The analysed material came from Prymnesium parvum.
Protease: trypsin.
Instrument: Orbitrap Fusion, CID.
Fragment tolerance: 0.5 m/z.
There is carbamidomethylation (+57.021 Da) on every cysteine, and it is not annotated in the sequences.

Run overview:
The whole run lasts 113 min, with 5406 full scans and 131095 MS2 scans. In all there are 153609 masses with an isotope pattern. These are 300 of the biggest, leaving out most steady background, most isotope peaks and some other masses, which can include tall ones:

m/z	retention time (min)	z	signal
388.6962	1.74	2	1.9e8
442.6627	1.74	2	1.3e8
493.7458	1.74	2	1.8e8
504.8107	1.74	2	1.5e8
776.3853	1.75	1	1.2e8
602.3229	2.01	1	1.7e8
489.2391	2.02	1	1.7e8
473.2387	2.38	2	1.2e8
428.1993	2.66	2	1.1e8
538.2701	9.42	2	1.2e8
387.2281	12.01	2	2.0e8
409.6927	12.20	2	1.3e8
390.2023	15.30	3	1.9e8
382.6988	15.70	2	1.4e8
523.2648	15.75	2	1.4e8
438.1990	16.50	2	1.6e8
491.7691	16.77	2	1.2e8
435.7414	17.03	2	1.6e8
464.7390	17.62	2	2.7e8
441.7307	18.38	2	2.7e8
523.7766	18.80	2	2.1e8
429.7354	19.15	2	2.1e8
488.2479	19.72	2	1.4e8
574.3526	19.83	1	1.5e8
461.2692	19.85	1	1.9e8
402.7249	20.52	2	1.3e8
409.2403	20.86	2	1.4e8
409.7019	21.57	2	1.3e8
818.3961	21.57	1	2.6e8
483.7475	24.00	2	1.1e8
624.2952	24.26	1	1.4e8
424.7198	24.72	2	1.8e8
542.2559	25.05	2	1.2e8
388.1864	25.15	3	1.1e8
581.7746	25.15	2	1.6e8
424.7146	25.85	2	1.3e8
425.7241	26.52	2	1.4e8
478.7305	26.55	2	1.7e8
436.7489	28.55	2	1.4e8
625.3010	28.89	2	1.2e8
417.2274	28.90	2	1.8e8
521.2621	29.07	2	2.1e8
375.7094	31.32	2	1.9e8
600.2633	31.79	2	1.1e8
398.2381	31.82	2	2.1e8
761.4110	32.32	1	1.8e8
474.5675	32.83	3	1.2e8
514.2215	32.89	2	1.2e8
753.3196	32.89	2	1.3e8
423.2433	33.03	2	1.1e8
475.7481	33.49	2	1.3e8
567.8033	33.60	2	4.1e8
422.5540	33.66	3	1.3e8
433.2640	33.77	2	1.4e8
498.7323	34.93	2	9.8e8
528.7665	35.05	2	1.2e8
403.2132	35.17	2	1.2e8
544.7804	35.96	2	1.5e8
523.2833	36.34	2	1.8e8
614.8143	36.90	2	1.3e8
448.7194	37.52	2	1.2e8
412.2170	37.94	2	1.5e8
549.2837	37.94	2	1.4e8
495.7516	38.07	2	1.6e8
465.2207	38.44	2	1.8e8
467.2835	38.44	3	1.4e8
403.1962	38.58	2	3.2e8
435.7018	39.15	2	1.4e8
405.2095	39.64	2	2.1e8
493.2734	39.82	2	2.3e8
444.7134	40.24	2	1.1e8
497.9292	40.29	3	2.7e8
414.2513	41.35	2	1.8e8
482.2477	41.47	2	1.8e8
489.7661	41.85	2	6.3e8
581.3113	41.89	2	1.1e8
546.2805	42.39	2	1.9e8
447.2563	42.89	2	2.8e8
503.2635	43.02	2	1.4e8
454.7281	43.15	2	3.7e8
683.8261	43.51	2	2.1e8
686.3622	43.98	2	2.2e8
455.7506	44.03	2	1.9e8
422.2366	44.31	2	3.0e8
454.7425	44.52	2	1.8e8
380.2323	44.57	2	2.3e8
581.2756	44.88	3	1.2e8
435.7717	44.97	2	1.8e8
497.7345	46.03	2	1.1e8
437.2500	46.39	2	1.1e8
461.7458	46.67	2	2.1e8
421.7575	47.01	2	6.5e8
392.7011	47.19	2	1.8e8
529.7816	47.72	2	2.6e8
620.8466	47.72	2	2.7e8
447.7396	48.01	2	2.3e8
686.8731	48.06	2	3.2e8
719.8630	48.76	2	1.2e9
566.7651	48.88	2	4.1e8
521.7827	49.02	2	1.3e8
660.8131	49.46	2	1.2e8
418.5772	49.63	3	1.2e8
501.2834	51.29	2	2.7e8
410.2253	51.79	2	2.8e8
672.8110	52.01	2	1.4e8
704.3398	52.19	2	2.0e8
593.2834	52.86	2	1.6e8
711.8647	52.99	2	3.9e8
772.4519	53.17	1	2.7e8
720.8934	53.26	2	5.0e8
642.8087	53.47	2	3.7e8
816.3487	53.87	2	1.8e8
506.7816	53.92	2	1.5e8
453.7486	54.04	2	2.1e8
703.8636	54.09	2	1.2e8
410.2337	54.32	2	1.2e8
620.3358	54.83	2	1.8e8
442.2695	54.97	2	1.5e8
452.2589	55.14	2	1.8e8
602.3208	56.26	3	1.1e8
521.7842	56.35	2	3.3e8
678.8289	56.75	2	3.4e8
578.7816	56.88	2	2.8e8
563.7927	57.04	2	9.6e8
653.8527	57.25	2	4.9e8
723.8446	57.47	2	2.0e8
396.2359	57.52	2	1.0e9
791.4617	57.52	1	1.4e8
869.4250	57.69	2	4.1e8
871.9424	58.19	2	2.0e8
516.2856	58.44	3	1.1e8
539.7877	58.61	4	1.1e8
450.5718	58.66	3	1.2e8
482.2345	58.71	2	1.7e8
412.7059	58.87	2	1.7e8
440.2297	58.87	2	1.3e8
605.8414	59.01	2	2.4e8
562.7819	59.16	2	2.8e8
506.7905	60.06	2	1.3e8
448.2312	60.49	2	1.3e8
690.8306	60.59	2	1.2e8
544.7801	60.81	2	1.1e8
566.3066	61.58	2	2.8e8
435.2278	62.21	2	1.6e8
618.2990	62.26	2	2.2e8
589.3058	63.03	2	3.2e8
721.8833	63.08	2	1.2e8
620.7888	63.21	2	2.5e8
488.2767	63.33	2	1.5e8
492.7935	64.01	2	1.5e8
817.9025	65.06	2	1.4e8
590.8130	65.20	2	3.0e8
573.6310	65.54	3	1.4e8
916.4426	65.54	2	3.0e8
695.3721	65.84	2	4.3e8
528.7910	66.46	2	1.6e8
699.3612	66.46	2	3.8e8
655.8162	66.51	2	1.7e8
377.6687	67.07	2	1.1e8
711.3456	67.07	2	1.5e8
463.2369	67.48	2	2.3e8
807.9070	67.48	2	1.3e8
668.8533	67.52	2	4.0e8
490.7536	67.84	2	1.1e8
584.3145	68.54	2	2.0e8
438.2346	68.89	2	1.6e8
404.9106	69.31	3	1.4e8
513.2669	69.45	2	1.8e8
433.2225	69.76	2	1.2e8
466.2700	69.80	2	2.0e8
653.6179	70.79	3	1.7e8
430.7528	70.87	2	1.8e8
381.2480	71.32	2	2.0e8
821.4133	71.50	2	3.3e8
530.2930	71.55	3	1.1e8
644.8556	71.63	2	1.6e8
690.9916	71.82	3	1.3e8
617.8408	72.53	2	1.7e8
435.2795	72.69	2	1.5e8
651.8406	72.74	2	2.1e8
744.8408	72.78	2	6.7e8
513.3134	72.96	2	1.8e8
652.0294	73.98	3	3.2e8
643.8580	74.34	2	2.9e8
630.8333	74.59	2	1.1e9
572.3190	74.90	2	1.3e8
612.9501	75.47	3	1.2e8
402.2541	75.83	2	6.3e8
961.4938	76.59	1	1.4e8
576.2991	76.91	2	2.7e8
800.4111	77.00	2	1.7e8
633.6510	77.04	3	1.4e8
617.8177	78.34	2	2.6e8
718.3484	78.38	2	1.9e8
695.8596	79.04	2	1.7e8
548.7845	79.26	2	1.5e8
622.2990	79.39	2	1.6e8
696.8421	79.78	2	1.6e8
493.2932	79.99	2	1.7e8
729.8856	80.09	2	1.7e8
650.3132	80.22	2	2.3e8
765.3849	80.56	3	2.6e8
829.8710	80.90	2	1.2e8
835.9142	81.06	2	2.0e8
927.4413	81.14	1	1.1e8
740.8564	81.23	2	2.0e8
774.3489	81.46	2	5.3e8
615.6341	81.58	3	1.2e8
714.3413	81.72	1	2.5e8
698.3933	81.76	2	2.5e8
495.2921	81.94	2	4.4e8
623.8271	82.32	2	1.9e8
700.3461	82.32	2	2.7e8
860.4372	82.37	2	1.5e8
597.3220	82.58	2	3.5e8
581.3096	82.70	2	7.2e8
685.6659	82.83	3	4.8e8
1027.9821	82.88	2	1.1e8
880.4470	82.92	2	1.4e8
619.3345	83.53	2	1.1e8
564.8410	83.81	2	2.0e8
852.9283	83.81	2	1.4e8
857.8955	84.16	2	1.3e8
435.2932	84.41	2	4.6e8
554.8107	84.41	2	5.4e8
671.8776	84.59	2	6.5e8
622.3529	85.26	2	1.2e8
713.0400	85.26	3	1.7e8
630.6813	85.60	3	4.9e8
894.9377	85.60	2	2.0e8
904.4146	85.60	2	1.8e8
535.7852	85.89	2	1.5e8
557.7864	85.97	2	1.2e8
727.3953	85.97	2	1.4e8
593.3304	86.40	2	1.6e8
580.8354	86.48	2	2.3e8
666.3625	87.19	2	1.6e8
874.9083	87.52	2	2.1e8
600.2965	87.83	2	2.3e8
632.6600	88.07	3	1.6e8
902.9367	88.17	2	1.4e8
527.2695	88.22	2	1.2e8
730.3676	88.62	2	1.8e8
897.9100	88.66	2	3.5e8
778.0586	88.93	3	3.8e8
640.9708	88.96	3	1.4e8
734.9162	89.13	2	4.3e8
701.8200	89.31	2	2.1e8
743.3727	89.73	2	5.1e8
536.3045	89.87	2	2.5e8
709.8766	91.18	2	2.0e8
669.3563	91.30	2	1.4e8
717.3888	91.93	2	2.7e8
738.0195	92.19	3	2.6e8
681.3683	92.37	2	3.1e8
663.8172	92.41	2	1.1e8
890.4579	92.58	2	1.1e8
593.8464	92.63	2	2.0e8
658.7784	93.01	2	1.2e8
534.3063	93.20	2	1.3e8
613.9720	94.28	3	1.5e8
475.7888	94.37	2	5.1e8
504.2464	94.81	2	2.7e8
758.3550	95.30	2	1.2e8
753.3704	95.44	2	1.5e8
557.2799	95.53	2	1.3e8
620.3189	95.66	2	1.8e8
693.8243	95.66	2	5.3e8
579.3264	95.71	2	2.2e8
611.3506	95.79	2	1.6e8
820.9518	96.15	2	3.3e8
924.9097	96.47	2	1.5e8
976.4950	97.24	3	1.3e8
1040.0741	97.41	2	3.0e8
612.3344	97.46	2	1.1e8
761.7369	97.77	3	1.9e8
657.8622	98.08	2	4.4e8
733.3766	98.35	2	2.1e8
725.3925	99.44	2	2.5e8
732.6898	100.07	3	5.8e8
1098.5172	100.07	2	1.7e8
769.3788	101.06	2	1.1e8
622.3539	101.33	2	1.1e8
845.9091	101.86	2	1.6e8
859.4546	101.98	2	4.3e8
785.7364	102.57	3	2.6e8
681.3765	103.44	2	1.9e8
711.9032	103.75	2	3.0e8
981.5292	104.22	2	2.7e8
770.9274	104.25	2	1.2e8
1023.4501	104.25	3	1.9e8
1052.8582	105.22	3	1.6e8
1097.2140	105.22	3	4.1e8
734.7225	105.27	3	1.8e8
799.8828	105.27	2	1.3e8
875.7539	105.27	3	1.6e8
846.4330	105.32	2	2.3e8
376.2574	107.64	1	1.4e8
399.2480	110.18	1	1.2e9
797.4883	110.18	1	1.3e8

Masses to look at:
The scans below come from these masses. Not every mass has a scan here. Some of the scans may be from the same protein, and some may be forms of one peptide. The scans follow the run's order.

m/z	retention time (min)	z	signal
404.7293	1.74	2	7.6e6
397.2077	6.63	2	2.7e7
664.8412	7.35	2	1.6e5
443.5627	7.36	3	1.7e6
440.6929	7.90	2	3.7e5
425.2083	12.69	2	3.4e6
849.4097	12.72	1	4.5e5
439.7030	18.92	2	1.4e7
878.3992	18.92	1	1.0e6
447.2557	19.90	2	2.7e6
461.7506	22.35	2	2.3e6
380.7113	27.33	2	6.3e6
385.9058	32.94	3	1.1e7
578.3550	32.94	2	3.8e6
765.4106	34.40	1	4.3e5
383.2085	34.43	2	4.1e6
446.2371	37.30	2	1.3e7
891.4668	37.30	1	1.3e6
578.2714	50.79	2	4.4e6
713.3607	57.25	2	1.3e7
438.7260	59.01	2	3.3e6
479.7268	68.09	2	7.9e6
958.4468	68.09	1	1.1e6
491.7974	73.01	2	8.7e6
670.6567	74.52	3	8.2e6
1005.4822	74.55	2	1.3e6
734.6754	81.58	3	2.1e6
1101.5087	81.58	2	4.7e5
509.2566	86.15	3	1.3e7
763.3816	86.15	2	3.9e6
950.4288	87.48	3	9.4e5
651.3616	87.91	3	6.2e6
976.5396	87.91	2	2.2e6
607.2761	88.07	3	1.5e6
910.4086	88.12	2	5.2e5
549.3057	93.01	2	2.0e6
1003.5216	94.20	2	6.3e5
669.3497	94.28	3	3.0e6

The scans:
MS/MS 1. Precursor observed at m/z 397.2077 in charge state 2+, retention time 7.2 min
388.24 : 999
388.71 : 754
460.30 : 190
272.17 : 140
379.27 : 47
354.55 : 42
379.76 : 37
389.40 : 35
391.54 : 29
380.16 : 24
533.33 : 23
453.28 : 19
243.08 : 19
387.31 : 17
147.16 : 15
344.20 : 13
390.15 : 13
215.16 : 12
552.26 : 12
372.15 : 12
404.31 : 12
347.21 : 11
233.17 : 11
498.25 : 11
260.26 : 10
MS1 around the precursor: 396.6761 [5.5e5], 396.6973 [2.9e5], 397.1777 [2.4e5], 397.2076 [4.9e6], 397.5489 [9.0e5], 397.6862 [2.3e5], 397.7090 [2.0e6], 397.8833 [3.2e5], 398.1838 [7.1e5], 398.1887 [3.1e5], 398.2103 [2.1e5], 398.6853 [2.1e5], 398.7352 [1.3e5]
Explained peaks: y5 = 533.33, precursor-H2O++ = 388.24
What it could be: {"M[+15.9949]LSGEIK": "70%"}
Source protein: Tryptophan--tRNA ligase, cytoplasmic (AB1Y20_001020, A0AB34KAF0), if the peptide is right

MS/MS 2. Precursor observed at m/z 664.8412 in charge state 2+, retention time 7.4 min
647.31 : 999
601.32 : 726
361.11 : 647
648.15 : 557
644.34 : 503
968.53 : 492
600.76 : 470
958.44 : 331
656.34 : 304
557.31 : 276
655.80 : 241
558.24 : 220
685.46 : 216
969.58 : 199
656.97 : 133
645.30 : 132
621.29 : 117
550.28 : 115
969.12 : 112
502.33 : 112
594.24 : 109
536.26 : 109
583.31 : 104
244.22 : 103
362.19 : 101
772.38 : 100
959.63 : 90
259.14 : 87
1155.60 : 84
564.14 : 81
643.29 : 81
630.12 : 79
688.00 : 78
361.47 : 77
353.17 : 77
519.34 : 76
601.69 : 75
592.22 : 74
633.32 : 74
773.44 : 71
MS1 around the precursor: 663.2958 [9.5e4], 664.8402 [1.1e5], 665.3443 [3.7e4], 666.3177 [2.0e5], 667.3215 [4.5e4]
Explained peaks: y3 = 361.11, y6 = 644.34, y7 = 772.38, y9 = 958.44, y11++ = 600.76, b5 = 557.31, b6 = 685.46, b9 = 968.53, b3-H2O = 353.17, precursor-H2O++ = 655.80, y6 iso1 = 645.30, y9 iso1 = 959.63
What it could be: {"KLEGEKPADGER": "90%"}
Source protein: Coatomer subunit beta' (AB1Y20_023666, A0AB34JF09)

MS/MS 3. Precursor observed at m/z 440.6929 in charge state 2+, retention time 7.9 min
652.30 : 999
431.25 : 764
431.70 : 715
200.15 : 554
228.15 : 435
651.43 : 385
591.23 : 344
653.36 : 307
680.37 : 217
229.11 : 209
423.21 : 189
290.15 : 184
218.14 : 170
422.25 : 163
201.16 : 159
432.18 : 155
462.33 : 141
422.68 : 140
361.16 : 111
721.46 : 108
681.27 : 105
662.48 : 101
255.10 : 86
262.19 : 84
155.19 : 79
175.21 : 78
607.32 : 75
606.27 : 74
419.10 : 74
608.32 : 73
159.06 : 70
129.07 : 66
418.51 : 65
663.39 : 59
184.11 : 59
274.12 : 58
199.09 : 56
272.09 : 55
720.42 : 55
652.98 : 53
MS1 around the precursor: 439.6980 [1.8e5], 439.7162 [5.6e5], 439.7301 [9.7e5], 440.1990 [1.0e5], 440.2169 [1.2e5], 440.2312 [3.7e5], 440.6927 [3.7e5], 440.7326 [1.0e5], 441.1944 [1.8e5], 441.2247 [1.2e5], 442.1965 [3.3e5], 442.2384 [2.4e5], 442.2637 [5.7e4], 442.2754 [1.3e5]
Explained peaks: y1 = 175.21, y2 = 274.12, y3 = 361.16, y4 = 462.33, y5 = 591.23, y6 = 720.42, b2 = 290.15, b3 = 419.10, b5 = 607.32, b2-H2O = 272.09, a2 = 262.19, precursor-H2O++ = 431.25
What it could be: {"CEETSVR": "99%"}
Source protein: Pyruvate kinase (AB1Y20_000413, A0AB34K904)

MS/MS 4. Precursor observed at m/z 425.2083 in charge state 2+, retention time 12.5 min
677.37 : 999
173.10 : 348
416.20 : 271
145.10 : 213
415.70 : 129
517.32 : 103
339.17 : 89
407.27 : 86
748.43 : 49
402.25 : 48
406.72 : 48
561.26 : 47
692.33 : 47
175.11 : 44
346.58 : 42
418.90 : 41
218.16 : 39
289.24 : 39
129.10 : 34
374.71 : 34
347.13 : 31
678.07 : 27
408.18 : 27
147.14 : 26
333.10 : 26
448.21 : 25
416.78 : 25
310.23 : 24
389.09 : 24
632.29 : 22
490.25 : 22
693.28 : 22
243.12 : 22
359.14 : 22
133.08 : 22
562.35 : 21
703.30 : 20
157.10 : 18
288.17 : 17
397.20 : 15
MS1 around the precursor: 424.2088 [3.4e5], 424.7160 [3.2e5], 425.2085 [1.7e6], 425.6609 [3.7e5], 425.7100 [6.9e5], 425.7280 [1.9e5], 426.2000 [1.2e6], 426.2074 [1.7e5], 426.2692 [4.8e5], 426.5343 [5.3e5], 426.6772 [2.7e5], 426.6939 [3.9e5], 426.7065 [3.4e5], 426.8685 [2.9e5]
Explained peaks: y1 = 147.14, y2 = 218.16, y3 = 289.24, y4 = 402.25, y5 = 517.32, y6 = 677.37, y6++ = 339.17, y7 = 748.43, y7++ = 374.71, b2 = 173.10, b3 = 333.10, b4 = 448.21, b5 = 561.26, b6 = 632.29, b7 = 703.30, y1-H2O = 129.10, a2 = 145.10, precursor-H2O++ = 416.20, b5 iso1 = 562.35
What it could be: {"TACDIAAK": "99%"}
Source protein: Pyruvate kinase (AB1Y20_000413, A0AB34K904)

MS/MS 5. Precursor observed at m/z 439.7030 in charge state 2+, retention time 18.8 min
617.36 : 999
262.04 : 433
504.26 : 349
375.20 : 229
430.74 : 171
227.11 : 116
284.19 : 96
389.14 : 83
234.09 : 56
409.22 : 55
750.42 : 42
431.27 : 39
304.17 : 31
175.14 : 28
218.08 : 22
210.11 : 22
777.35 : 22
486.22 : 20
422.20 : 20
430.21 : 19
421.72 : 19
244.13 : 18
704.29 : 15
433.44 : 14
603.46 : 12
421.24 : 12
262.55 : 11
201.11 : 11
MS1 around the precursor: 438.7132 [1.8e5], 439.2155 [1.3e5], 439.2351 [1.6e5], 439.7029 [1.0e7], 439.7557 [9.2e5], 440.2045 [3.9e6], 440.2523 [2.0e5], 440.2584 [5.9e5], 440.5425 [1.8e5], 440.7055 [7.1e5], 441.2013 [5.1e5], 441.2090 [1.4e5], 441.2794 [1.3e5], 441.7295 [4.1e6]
Explained peaks: y1 = 175.14, y2 = 304.17, y4 = 504.26, y5 = 617.36, y6 = 777.35, y6++ = 389.14, b2 = 262.04, b6 = 704.29, b2-H2O = 244.13, a2 = 234.09, b3 or y3 = 375.20, precursor-H2O++ = 430.74
What it could be: {"TCLEAER": "99%"}
Source protein: Pyruvate kinase (AB1Y20_000413, A0AB34K904)

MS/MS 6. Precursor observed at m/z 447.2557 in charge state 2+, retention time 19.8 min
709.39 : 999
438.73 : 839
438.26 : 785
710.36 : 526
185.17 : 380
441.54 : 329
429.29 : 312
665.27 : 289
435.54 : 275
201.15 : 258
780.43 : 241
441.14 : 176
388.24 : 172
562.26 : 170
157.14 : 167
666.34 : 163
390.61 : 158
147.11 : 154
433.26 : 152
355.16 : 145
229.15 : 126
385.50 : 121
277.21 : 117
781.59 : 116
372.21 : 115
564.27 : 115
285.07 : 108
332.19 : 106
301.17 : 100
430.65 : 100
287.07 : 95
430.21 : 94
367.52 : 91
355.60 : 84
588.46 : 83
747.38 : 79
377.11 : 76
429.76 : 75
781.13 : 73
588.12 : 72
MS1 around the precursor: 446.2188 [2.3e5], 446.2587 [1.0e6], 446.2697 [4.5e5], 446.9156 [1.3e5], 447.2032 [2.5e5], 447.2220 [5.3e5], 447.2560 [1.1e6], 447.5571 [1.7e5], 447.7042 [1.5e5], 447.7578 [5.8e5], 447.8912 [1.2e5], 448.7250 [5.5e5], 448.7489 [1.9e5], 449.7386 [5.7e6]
Explained peaks: y1 = 147.11, y4 = 433.26, y6 = 709.39, y6++ = 355.16, y7 = 780.43, b2 = 185.17, b7 = 747.38, a2 = 157.14, y3 or b3 = 332.19, b5 or y5 = 562.26, precursor-H2O++ = 438.73, y6 iso1 = 710.36
What it could be: {"IAFETGKK": "99%"}
Source protein: Pyruvate kinase (AB1Y20_000413, A0AB34K904)

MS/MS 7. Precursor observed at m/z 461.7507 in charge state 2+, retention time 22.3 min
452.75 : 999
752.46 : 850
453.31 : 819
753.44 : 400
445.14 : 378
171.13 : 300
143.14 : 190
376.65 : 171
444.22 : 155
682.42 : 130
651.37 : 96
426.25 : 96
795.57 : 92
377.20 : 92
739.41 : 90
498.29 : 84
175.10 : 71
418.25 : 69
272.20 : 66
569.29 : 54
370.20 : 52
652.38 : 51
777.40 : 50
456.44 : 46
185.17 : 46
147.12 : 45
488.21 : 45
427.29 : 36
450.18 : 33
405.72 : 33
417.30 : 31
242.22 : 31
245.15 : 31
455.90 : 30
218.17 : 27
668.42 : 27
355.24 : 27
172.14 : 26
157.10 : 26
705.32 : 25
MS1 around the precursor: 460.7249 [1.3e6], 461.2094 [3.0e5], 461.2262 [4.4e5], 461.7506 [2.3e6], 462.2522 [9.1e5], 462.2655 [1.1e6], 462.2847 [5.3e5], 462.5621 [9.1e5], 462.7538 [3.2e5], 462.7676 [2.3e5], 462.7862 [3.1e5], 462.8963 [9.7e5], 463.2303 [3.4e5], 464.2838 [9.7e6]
Explained peaks: y1 = 147.12, y4 = 488.21, y5 = 651.37, y6 = 752.46, y6++ = 376.65, y7++ = 426.25, b2 = 171.13, b3 = 272.20, a2 = 143.14, precursor-H2O++ = 452.75, y5 iso1 = 652.38, y6 iso1 = 753.44
What it could be: {"AVTYNQVK": "99%"}
Source protein: Tryptophan--tRNA ligase, cytoplasmic (AB1Y20_001020, A0AB34KAF0)

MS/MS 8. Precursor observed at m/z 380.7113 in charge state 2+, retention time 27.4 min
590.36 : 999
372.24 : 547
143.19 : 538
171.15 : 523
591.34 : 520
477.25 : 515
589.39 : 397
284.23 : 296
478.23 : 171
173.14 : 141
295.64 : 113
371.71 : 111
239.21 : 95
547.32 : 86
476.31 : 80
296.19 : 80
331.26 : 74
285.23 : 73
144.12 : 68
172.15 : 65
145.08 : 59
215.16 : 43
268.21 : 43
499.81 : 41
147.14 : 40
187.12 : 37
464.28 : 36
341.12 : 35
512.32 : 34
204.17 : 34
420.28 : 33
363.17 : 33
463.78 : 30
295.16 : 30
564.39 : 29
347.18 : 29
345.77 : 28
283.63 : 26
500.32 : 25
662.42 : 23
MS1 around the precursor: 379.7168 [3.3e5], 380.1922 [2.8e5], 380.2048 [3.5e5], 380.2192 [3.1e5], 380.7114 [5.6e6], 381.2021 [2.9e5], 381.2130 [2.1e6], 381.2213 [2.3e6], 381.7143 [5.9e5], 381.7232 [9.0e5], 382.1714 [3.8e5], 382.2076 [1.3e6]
Explained peaks: y1 = 147.14, y2 = 204.17, y4 = 420.28, y5 = 477.25, y5++ = 239.21, y6 = 590.36, y6++ = 295.64, b2 = 171.15, b3 = 284.23, y2-NH3 = 187.12, a2 = 143.19, precursor-H2O++ = 371.71, y5 iso1 = 478.23, y6 iso1 = 591.34
What it could be: {"GILGSEGK": "99%"}
Source protein: Pyruvate kinase (AB1Y20_000413, A0AB34K904)

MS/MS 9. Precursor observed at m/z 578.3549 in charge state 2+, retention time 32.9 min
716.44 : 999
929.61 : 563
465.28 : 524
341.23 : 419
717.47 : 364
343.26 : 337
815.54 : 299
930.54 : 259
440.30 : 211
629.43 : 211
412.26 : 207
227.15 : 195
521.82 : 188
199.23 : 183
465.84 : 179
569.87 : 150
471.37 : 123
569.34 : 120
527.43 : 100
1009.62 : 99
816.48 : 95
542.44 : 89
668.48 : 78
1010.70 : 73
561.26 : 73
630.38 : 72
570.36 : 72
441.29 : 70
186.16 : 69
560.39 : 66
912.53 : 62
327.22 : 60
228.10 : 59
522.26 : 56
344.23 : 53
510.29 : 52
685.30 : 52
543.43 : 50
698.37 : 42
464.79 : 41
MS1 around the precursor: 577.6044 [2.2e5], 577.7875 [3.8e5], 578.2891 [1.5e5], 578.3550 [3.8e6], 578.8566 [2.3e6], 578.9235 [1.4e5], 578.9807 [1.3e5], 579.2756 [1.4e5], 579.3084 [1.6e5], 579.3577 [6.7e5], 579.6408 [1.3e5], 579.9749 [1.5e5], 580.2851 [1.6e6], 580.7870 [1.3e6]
Explained peaks: y3 = 343.26, y4 = 471.37, y5 = 542.44, y6 = 629.43, y7 = 716.44, y8 = 815.54, y9 = 929.61, y9++ = 465.28, y10++ = 521.82, b2 = 227.15, b3 = 341.23, b4 = 440.30, b5 = 527.43, b7 = 685.30, b10 = 1009.62, y7-H2O = 698.37, y9-NH3 = 912.53, b5-NH3 = 510.29, b7-NH3 = 668.48, a2 = 199.23, a4 = 412.26, precursor-H2O++ = 569.34, b4 iso1 = 441.29, y6 iso1 = 630.38, y7 iso1 = 717.47, y8 iso1 = 816.48, y9 iso1 = 930.54, b10 iso1 = 1010.70
What it could be: {"ILNVSSAKPVK": "99%"}
Source protein: Pyruvate kinase (AB1Y20_000413, A0AB34K904)

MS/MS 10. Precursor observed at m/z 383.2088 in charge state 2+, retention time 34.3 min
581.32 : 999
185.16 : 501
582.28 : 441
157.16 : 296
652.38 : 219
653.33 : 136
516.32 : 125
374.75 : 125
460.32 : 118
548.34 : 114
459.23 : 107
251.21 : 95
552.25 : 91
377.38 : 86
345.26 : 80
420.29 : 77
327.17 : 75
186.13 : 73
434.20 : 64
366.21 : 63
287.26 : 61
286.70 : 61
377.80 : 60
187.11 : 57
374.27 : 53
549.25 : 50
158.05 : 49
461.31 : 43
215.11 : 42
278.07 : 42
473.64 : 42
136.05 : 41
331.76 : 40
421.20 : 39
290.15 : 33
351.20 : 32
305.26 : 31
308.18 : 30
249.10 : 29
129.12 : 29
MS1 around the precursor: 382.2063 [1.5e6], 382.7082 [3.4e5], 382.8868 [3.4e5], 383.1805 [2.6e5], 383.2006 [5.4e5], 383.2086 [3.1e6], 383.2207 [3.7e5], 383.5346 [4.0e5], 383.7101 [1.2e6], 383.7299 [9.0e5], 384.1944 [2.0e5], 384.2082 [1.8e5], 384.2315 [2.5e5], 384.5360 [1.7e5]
Compared with scan 6, the neutral mass is about 128.09 Da lighter. Shared peaks include scan 6's b2. Moved by the same mass: scan 6's y4 to 305.26 (y3 here), y6 to 581.32 (y5 here), y7 to 652.38 (y6 here).
Explained peaks: y3 = 305.26, y4 = 434.20, y5 = 581.32, y6 = 652.38, b2 = 185.16, y1-H2O = 129.12, y3-H2O = 287.26, a2 = 157.16, y5 iso1 = 582.28
What it could be: {"IAFETGK": "95%"}
Source protein: Pyruvate kinase (AB1Y20_000413, A0AB34K904)

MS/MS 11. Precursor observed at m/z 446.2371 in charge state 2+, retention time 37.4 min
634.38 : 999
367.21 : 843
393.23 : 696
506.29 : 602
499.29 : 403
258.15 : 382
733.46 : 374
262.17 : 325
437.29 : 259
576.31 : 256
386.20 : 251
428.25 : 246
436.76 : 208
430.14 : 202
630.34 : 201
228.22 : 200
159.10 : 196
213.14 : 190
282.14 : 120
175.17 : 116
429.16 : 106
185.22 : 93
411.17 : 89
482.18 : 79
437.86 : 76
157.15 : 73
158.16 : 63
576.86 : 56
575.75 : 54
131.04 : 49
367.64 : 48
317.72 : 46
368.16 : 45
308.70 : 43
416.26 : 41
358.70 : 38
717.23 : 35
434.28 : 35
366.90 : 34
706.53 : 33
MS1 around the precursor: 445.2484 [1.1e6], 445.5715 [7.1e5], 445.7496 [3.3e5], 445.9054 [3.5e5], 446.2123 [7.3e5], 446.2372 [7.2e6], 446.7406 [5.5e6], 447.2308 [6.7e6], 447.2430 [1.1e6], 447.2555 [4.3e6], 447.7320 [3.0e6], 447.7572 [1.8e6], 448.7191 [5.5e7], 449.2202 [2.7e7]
Explained peaks: y1 = 175.17, y2 = 262.17, y3 = 393.23, y4 = 506.29, y5 = 634.38, y5++ = 317.72, y6 = 733.46, y6++ = 367.21, b2 = 159.10, b3 = 258.15, b4 = 386.20, b5 = 499.29, b6 = 630.34, b7 = 717.23, y1-H2O = 157.15, y5-H2O++ = 308.70, b5-NH3 = 482.18, a2 = 131.04, precursor-H2O++ = 437.29
What it could be: {"SAVQIMSR": "99%"}
Source protein: Pyruvate kinase (AB1Y20_000413, A0AB34K904)

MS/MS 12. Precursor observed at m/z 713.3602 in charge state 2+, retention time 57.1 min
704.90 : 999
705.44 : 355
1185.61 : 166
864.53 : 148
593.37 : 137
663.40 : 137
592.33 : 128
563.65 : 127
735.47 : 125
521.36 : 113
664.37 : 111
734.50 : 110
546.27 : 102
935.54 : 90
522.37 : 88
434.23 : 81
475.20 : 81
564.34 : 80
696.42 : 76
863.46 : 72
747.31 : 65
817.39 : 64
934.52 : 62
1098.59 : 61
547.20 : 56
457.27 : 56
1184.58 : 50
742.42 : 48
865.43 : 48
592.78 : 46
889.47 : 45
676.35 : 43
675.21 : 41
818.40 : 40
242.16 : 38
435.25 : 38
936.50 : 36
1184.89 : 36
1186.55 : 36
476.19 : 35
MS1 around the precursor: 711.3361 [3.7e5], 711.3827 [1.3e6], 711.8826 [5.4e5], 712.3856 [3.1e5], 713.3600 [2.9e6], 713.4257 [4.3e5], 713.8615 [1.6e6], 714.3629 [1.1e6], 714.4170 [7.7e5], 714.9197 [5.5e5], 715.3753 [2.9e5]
Explained peaks: y4 = 434.23, y5 = 521.36, y6 = 592.33, y7 = 663.40, y8 = 734.50, y9 = 863.46, y10 = 934.52, y12 = 1184.58, y12++ = 592.78, b2 = 242.16, b4-NH3 = 475.20, b5-NH3 = 546.27, b6-NH3 = 675.21, b8-NH3 = 817.39, a7 = 735.47, b4-NH3 iso1 = 476.19, b8-NH3 iso1 = 818.40
What it could be: {"QLSYAEAAASSTVK": "99%"}
Source protein: Pyruvate kinase (AB1Y20_000413, A0AB34K904)

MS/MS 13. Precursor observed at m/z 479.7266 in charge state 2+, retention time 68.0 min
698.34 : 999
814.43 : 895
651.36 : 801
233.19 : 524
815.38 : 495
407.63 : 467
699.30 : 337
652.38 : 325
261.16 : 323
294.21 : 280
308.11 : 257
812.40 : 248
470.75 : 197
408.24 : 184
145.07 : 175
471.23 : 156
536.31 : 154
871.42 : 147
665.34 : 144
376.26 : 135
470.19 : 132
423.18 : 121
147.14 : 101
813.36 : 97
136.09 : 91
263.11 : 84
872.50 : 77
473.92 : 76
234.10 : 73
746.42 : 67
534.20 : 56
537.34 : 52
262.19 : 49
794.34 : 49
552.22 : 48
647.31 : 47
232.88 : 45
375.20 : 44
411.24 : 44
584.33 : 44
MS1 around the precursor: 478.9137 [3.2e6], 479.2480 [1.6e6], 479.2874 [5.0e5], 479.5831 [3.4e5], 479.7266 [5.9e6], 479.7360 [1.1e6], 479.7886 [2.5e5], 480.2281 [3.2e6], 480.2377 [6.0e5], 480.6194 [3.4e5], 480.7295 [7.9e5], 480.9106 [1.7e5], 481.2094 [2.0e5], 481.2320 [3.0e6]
Explained peaks: y1 = 147.14, y2 = 294.21, y4 = 536.31, y5 = 651.36, y6 = 814.43, y6++ = 407.63, y7 = 871.42, b2 = 145.07, b3 = 308.11, b4 = 423.18, b5 = 552.22, b6 = 665.34, b7 = 812.40, b5-H2O = 534.20, b6-H2O = 647.31, b7-H2O = 794.34, precursor-H2O++ = 470.75, imm Y = 136.09, y4 iso1 = 537.34, y5 iso1 = 652.38, b7 iso1 = 813.36, y6 iso1 = 815.38, y7 iso1 = 872.50
What it could be: {"SGYDEIFK": "99%"}
Source protein: Pyruvate kinase (AB1Y20_000413, A0AB34K904)

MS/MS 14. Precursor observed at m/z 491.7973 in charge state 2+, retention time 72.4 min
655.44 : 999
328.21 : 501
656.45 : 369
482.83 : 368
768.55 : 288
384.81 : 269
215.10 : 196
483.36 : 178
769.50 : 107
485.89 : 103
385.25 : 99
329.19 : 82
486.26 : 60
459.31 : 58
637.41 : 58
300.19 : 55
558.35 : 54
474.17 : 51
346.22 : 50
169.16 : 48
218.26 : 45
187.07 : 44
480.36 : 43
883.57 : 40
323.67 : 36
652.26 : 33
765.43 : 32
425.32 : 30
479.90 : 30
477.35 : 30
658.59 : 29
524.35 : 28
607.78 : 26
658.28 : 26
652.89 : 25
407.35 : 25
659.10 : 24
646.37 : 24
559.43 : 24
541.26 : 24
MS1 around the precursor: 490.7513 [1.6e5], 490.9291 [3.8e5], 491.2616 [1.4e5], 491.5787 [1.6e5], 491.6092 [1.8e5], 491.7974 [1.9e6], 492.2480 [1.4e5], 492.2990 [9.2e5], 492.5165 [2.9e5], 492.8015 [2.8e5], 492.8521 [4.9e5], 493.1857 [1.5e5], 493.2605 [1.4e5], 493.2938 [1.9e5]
Explained peaks: y2 = 218.26, y3 = 346.22, y4 = 459.31, y5 = 558.35, y6 = 655.44, y7 = 768.55, y7++ = 384.81, y8 = 883.57, b2 = 215.10, b3 = 328.21, b4 = 425.32, b5 = 524.35, b6 = 637.41, b7 = 765.43, y5-NH3 = 541.26, b4-H2O = 407.35, a2 = 187.07, a3 = 300.19, precursor-H2O++ = 482.83, y5 iso1 = 559.43, y6 iso1 = 656.45, y7 iso1 = 769.50
What it could be: {"VDLPVLQAK": "99%"}
Source protein: Pyruvate kinase (AB1Y20_000413, A0AB34K904)

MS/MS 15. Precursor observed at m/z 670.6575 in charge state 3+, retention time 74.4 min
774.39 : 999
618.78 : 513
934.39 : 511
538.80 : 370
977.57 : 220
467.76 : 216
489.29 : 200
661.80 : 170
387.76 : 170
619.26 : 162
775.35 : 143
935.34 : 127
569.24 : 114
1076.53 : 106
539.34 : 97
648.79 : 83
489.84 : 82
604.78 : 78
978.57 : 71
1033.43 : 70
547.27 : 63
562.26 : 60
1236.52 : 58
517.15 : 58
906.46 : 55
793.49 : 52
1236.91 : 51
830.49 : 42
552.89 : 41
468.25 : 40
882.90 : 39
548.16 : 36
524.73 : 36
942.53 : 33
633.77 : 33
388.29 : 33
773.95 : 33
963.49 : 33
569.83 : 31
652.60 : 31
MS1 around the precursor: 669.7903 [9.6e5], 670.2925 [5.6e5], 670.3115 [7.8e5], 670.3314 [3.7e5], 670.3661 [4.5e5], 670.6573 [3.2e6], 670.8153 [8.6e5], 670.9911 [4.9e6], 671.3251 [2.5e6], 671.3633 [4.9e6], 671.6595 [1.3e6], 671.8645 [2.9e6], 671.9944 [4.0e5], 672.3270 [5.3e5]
Explained peaks: y5 = 562.26, y7 = 774.39, y7++ = 387.76, y8 = 934.39, y8++ = 467.76, y9 = 1033.43, y9++ = 517.15, y10++ = 552.89, b7 = 793.49, b8 = 906.46, b9 = 977.57, b9++ = 489.29, b10 = 1076.53, b10++ = 538.80, b11 = 1236.52, b11++ = 618.78, b16++ = 882.90, y8 iso1 = 935.34, b9 iso1 = 978.57
What it could be: {"FHPNSPILAVCPDGCVAR": "90%"}
Source protein: Pyruvate kinase (AB1Y20_000413, A0AB34K904)

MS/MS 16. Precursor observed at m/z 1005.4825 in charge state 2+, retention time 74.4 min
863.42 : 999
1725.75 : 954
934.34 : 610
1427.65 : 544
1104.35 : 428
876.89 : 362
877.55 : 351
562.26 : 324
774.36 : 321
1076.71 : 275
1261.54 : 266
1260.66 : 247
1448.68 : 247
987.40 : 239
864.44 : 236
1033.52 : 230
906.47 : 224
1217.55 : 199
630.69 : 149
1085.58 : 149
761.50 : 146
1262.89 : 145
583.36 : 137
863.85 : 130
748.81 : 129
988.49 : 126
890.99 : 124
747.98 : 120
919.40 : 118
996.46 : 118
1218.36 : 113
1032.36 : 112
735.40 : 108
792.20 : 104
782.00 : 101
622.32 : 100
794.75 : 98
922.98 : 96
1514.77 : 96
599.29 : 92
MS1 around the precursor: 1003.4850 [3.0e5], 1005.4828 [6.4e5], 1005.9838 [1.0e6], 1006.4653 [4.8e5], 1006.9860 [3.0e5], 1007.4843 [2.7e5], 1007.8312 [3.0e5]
Same neutral mass as scan 15, in a different charge state and at about the same time. The peaks in common include that scan's b8, b10, y5, y7, y8 and y9.
Explained peaks: y5 = 562.26, y7 = 774.36, y8 = 934.34, y9 = 1033.52, y10 = 1104.35, y11 = 1217.55, y13 = 1427.65, y14 = 1514.77, y16 = 1725.75, y16++ = 863.42, b5 = 583.36, b8 = 906.47, b10 = 1076.71, b13 = 1448.68, y14-H2O++ = 748.81, y17-H2O++ = 922.98, precursor-H2O++ = 996.46, y11 iso1 = 1218.36
What it could be: {"FHPNSPILAVCPDGCVAR": "99%"}
Source protein: Pyruvate kinase (AB1Y20_000413, A0AB34K904)

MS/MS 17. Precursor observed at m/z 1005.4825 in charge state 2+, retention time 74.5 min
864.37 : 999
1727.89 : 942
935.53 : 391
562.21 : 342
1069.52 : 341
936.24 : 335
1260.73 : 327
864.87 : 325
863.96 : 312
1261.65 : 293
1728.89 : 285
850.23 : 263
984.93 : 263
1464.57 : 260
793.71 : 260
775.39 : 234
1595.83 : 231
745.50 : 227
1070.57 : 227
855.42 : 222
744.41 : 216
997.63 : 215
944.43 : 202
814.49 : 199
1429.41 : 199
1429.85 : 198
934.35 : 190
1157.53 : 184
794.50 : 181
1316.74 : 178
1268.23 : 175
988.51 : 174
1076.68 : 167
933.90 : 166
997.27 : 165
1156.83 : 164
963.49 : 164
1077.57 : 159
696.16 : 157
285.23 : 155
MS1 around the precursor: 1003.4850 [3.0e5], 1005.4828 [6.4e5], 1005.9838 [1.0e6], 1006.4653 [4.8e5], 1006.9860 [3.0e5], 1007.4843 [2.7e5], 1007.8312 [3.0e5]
Same precursor as scan 16 and at about the same time. The peaks in common include scan 16's b10, y5 and y8.
Explained peaks: y5 = 562.21, y8 = 934.35, b2 = 285.23, b10 = 1076.68, b7-H2O = 775.39, b12-NH3 = 1316.74
What it could be: {"FHPNSPILAVCPDGCVAR": "90%"}
Source protein: Pyruvate kinase (AB1Y20_000413, A0AB34K904)

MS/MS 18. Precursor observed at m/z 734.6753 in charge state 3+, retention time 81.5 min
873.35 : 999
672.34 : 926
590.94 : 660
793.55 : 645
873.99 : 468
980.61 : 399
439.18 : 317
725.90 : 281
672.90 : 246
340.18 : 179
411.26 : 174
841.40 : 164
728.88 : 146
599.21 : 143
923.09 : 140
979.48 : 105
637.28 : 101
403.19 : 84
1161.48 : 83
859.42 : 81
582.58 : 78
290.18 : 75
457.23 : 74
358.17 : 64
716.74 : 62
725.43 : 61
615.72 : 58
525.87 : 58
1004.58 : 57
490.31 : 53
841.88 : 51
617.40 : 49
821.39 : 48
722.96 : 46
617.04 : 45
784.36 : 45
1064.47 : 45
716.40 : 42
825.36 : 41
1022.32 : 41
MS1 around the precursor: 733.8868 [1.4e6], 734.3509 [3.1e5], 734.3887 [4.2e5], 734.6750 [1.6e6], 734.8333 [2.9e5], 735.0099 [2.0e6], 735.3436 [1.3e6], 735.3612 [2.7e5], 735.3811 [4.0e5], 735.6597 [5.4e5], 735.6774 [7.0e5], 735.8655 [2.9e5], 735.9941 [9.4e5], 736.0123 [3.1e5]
Explained peaks: y11++ = 590.94, y12++ = 672.34, y14++ = 793.55, y15++ = 873.35, y16++ = 923.09, y17++ = 980.61, b3 = 358.17, b4 = 457.23, b5 = 617.40, b7 = 859.42, b8 = 1022.32, y14-H2O++ = 784.36, b3-H2O = 340.18, b4-H2O = 439.18, b5-H2O = 599.21, b7-H2O = 841.40, b8-H2O = 1004.58
What it could be: {"ELDVCEIYPQSLAHNSNGR": "90%"}
Source protein: Coatomer subunit beta' (AB1Y20_023666, A0AB34JF09)

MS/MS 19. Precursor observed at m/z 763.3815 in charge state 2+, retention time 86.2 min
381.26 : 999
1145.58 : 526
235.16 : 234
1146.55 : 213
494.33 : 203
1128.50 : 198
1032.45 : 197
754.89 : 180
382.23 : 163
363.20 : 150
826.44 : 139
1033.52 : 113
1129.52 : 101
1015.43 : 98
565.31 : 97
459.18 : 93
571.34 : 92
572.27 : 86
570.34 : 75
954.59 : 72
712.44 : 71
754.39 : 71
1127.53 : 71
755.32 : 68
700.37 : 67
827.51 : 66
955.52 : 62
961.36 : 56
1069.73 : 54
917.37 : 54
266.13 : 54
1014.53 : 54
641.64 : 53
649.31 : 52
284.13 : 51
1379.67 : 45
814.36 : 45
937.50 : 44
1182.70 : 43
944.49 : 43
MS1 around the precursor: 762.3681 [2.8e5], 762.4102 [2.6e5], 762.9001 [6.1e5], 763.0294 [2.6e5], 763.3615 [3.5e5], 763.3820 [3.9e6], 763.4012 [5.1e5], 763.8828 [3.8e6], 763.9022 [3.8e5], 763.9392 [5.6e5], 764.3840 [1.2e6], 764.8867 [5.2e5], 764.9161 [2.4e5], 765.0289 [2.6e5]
Explained peaks: y2 = 284.13, y3 = 381.26, y4 = 494.33, y5 = 565.31, y6 = 712.44, y7 = 826.44, y8 = 954.59, y10 = 1182.70, y11++ = 649.31, b4 = 459.18, b5 = 572.27, b6 = 700.37, b7 = 814.36, b8 = 961.36, b9 = 1032.45, b10 = 1145.58, b12 = 1379.67, y2-H2O = 266.13, y3-H2O = 363.20, y8-NH3 = 937.50, b8-NH3 = 944.49, b9-H2O = 1014.53, b9-NH3 = 1015.43, b10-H2O = 1127.53, b10-NH3 = 1128.50, precursor-H2O++ = 754.39, y3 iso1 = 382.23, y7 iso1 = 827.51, b9 iso1 = 1033.52, b10-NH3 iso1 = 1129.52, b10 iso1 = 1146.55
What it could be: {"DIDDLQNFAIPHK": "99%"}
Source protein: Pyruvate kinase (AB1Y20_000413, A0AB34K904)

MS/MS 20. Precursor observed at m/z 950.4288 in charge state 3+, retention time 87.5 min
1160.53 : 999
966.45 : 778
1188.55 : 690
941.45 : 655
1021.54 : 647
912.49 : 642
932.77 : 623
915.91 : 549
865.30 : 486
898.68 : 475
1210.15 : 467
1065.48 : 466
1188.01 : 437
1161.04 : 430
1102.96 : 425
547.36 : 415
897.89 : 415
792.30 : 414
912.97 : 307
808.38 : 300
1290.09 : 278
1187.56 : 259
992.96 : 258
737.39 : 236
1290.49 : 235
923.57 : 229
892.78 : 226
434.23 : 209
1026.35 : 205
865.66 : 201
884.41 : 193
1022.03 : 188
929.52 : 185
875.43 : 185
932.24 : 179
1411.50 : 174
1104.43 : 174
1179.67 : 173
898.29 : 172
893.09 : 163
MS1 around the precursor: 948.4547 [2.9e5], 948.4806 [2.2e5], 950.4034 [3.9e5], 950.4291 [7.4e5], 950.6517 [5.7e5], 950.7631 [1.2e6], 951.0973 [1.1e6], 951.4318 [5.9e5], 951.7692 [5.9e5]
Explained peaks: y6 = 737.39, y8 = 865.30, y9 = 966.45, y10 = 1065.48, y17++ = 912.49, y20++ = 1102.96, y21++ = 1160.53, y22++ = 1210.15, y23++ = 1290.09, y24+++ = 898.68, b9 = 1026.35, b13 = 1411.50, b16++ = 893.09, b18++ = 992.96, y7 or b7 = 808.38, y19++ or b19++ = 1021.54
What it could be: {"GVNCVDYFAGGDRPYLVTGADDNM[+15.9949]VK": "99%"}
Source protein: Coatomer subunit beta' (AB1Y20_023666, A0AB34JF09)

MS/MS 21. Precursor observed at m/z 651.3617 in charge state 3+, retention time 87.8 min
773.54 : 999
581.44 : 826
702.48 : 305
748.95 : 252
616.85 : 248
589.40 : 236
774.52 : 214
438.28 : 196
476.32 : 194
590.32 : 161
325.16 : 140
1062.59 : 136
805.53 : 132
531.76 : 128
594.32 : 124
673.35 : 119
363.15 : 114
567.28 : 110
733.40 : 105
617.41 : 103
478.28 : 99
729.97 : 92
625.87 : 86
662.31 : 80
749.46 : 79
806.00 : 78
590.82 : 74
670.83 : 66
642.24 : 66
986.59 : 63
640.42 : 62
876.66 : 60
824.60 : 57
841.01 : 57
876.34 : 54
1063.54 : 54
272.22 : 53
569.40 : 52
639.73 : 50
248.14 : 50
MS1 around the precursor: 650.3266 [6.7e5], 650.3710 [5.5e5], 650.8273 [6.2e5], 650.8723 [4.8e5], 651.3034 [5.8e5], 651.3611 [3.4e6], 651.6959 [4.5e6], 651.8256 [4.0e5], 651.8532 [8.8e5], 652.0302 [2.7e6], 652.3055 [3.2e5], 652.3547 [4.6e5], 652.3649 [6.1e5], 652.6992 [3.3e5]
Explained peaks: y2 = 248.14, y3 = 363.15, y4 = 476.32, y5 = 589.40, y6 = 702.48, y7 = 773.54, y9 = 986.59, y12++ = 670.83, y13++ = 748.95, y14++ = 805.53, y15++ = 841.01, y16++ = 876.66, b3 = 272.22, b12++ = 625.87, b4-H2O = 325.16, b5-H2O = 438.28, b6-H2O = 594.32, b10-H2O = 1062.59, b11-H2O++ = 581.44, b12-H2O++ = 616.85, b13-H2O++ = 673.35, b14-H2O++ = 729.97, y7 iso1 = 774.52
What it could be: {"EAAALRPEQNVAILLDTK": "99%"}
Source protein: Pyruvate kinase (AB1Y20_000413, A0AB34K904)

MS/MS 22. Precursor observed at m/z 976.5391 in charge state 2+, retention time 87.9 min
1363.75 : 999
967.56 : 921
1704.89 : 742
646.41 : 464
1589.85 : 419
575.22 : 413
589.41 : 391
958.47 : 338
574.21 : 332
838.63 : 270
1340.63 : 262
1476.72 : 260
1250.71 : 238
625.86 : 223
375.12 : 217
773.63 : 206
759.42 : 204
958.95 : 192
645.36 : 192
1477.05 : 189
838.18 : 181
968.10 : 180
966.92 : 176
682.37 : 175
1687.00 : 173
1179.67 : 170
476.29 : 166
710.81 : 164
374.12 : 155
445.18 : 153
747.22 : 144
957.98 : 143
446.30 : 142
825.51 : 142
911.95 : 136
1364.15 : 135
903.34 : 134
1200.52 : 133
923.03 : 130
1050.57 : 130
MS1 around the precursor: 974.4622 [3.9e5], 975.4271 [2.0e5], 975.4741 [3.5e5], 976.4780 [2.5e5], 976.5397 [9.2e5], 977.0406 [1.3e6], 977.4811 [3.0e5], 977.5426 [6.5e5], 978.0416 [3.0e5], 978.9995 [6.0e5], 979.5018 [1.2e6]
Same neutral mass as scan 21, in a different charge state and at about the same time. The peaks in common include that scan's b12++, y4, y5 and y7.
Explained peaks: y4 = 476.29, y5 = 589.41, y7 = 773.63, y12 = 1340.63, y17++ = 911.95, b8 = 838.63, b11 = 1179.67, b12 = 1250.71, b12++ = 625.86, b13 = 1363.75, b13++ = 682.37, b14 = 1476.72, b15 = 1589.85, b16 = 1704.89, b16-H2O = 1687.00, precursor-H2O++ = 967.56
What it could be: {"EAAALRPEQNVAILLDTK": "99%"}
Source protein: Pyruvate kinase (AB1Y20_000413, A0AB34K904)

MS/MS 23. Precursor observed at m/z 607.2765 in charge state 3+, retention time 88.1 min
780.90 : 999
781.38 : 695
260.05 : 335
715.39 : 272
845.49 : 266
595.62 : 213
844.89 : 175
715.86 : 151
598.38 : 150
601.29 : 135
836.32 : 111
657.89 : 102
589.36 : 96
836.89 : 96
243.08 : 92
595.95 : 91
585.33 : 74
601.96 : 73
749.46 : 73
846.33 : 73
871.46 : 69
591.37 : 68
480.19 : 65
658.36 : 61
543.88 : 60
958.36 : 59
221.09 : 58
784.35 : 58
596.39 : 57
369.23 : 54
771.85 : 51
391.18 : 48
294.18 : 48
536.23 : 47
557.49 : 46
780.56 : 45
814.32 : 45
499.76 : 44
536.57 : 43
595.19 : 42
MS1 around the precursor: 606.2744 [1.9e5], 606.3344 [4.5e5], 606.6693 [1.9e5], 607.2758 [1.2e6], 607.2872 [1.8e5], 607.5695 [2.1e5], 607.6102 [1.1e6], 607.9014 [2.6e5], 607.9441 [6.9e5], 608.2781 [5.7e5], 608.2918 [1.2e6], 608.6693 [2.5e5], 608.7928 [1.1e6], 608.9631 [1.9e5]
Compared with scan 13, this peptide measures about 861.37 Da heavier. The peaks in common include that scan's y2, y4, y6 and y7.
Explained peaks: y2 = 294.18, y4 = 536.23, y6 = 814.32, y7 = 871.46, y8 = 958.36, y9++ = 543.88, y11++ = 657.89, y12++ = 715.39, y13++ = 780.90, y14++ = 844.89, b2 = 260.05, b3 = 391.18, b10++ = 585.33, b2-NH3 = 243.08, y14-H2O++ or y14-NH3++ = 836.32
What it could be: {"MQMDIDKSGYDEIFK": "99%"}
Source protein: Pyruvate kinase (AB1Y20_000413, A0AB34K904)

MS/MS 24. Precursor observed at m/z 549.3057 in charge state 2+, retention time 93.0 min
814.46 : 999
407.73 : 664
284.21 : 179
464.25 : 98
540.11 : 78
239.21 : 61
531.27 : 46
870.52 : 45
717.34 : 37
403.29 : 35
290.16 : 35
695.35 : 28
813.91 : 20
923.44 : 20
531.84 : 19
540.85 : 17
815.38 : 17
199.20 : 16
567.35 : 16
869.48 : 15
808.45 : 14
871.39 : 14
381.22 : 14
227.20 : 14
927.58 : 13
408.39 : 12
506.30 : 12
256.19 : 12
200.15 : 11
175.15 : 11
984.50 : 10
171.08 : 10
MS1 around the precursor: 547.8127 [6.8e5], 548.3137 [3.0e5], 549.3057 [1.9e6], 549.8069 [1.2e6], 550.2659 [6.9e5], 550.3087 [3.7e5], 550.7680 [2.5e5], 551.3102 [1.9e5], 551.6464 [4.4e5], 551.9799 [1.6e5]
Explained peaks: y1 = 175.15, y2 = 290.16, y3 = 403.29, y4 = 531.27, y5 = 717.34, y6 = 814.46, y6++ = 407.73, y7++ = 464.25, b3 = 284.21, b4 = 381.22, b5 = 567.35, b6 = 695.35, b7 = 808.45, b8 = 923.44, y6 iso1 = 815.38
What it could be: {"LGIPWQLDR": "99%"}
Source protein: 3-dehydroquinate synthase (AB1Y20_023263, A0AB34JDK8)

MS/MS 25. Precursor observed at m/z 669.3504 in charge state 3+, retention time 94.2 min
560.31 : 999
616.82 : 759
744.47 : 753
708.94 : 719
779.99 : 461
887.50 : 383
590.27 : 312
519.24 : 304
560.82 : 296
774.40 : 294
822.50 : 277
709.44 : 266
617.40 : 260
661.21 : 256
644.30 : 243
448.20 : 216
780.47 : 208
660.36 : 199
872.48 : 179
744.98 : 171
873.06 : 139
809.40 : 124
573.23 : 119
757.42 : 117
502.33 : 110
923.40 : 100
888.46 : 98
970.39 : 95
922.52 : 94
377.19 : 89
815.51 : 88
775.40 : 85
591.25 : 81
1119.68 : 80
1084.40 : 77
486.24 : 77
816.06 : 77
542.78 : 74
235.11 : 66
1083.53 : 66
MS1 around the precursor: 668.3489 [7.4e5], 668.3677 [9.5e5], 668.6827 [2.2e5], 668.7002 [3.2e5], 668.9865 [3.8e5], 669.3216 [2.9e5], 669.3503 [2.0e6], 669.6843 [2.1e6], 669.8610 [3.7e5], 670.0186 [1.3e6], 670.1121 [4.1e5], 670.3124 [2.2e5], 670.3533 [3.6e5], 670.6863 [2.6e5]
Explained peaks: y7 = 822.50, y10 = 1119.68, y10++ = 560.31, y11++ = 616.82, y13++ = 708.94, y14++ = 744.47, y15++ = 779.99, y16++ = 815.51, y17++ = 872.48, b3 = 377.19, b4 = 448.20, b5 = 519.24, b6 = 590.27, b7 = 661.21, b8 = 774.40, b9 = 887.50, b6-NH3 = 573.23, b7-NH3 = 644.30, b8-NH3 = 757.42, a2 = 235.11, b6 iso1 = 591.25, b8 iso1 = 775.40, b9 iso1 = 888.46
What it could be: {"DFNAAAAILPTVPHGELNR": "99%"}
Source protein: Coatomer subunit beta' (AB1Y20_023666, A0AB34JF09)

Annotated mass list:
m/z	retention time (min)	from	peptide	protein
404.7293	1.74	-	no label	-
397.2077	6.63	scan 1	M[+15.9949]LSGEIK (uncertain)	Tryptophan--tRNA ligase, cytoplasmic (A0AB34KAF0), if the peptide is right
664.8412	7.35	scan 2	KLEGEKPADGER	Coatomer subunit beta' (A0AB34JF09)
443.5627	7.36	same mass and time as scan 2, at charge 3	KLEGEKPADGER	Coatomer subunit beta' (A0AB34JF09)
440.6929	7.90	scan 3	CEETSVR	Pyruvate kinase (A0AB34K904)
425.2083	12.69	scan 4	TACDIAAK	Pyruvate kinase (A0AB34K904)
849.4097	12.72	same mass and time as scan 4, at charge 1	TACDIAAK	Pyruvate kinase (A0AB34K904)
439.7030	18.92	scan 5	TCLEAER	Pyruvate kinase (A0AB34K904)
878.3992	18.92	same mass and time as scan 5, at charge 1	TCLEAER	Pyruvate kinase (A0AB34K904)
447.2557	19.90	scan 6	IAFETGKK	Pyruvate kinase (A0AB34K904)
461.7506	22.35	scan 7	AVTYNQVK	Tryptophan--tRNA ligase, cytoplasmic (A0AB34KAF0)
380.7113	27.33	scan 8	GILGSEGK	Pyruvate kinase (A0AB34K904)
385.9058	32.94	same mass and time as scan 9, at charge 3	ILNVSSAKPVK	Pyruvate kinase (A0AB34K904)
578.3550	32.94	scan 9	ILNVSSAKPVK	Pyruvate kinase (A0AB34K904)
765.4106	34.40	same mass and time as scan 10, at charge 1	IAFETGK	Pyruvate kinase (A0AB34K904)
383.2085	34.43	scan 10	IAFETGK	Pyruvate kinase (A0AB34K904)
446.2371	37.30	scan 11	SAVQIMSR	Pyruvate kinase (A0AB34K904)
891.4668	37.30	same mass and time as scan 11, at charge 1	SAVQIMSR	Pyruvate kinase (A0AB34K904)
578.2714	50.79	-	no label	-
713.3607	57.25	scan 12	QLSYAEAAASSTVK	Pyruvate kinase (A0AB34K904)
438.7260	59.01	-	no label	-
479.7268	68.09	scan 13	SGYDEIFK	Pyruvate kinase (A0AB34K904)
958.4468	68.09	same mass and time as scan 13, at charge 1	SGYDEIFK	Pyruvate kinase (A0AB34K904)
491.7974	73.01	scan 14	VDLPVLQAK	Pyruvate kinase (A0AB34K904)
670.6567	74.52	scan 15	FHPNSPILAVCPDGCVAR	Pyruvate kinase (A0AB34K904)
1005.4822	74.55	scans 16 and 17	FHPNSPILAVCPDGCVAR	Pyruvate kinase (A0AB34K904)
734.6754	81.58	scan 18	ELDVCEIYPQSLAHNSNGR	Coatomer subunit beta' (A0AB34JF09)
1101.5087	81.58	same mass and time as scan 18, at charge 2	ELDVCEIYPQSLAHNSNGR	Coatomer subunit beta' (A0AB34JF09)
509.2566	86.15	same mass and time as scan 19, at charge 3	DIDDLQNFAIPHK	Pyruvate kinase (A0AB34K904)
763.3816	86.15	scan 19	DIDDLQNFAIPHK	Pyruvate kinase (A0AB34K904)
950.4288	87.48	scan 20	GVNCVDYFAGGDRPYLVTGADDNM[+15.9949]VK	Coatomer subunit beta' (A0AB34JF09)
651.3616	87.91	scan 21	EAAALRPEQNVAILLDTK	Pyruvate kinase (A0AB34K904)
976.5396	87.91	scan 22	EAAALRPEQNVAILLDTK	Pyruvate kinase (A0AB34K904)
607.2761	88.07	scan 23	MQMDIDKSGYDEIFK	Pyruvate kinase (A0AB34K904)
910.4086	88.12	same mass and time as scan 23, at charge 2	MQMDIDKSGYDEIFK	Pyruvate kinase (A0AB34K904)
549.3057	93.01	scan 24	LGIPWQLDR	3-dehydroquinate synthase (A0AB34JDK8)
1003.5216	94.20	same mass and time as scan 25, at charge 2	DFNAAAAILPTVPHGELNR	Coatomer subunit beta' (A0AB34JF09)
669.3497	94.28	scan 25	DFNAAAAILPTVPHGELNR	Coatomer subunit beta' (A0AB34JF09)

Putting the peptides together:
- Scans 2, 18, 20 and 25: 4 peptides of Coatomer subunit beta' (AB1Y20_023666, A0AB34JF09). These scans cover residues 187-212, 329-340, 347-365 and 602-620 of its 965 residues.
- Scans 3, 4, 5, 6, 8, 9, 10, 11, 12, 13, 14, 15, 16, 17, 19, 21, 22 and 23: 15 peptides of Pyruvate kinase (AB1Y20_000413, A0AB34K904). These scans cover residues 83-100, 171-177, 199-220, 240-247, 357-386, 397-418, 436-453, 479-486 and 515-525 of its 530 residues.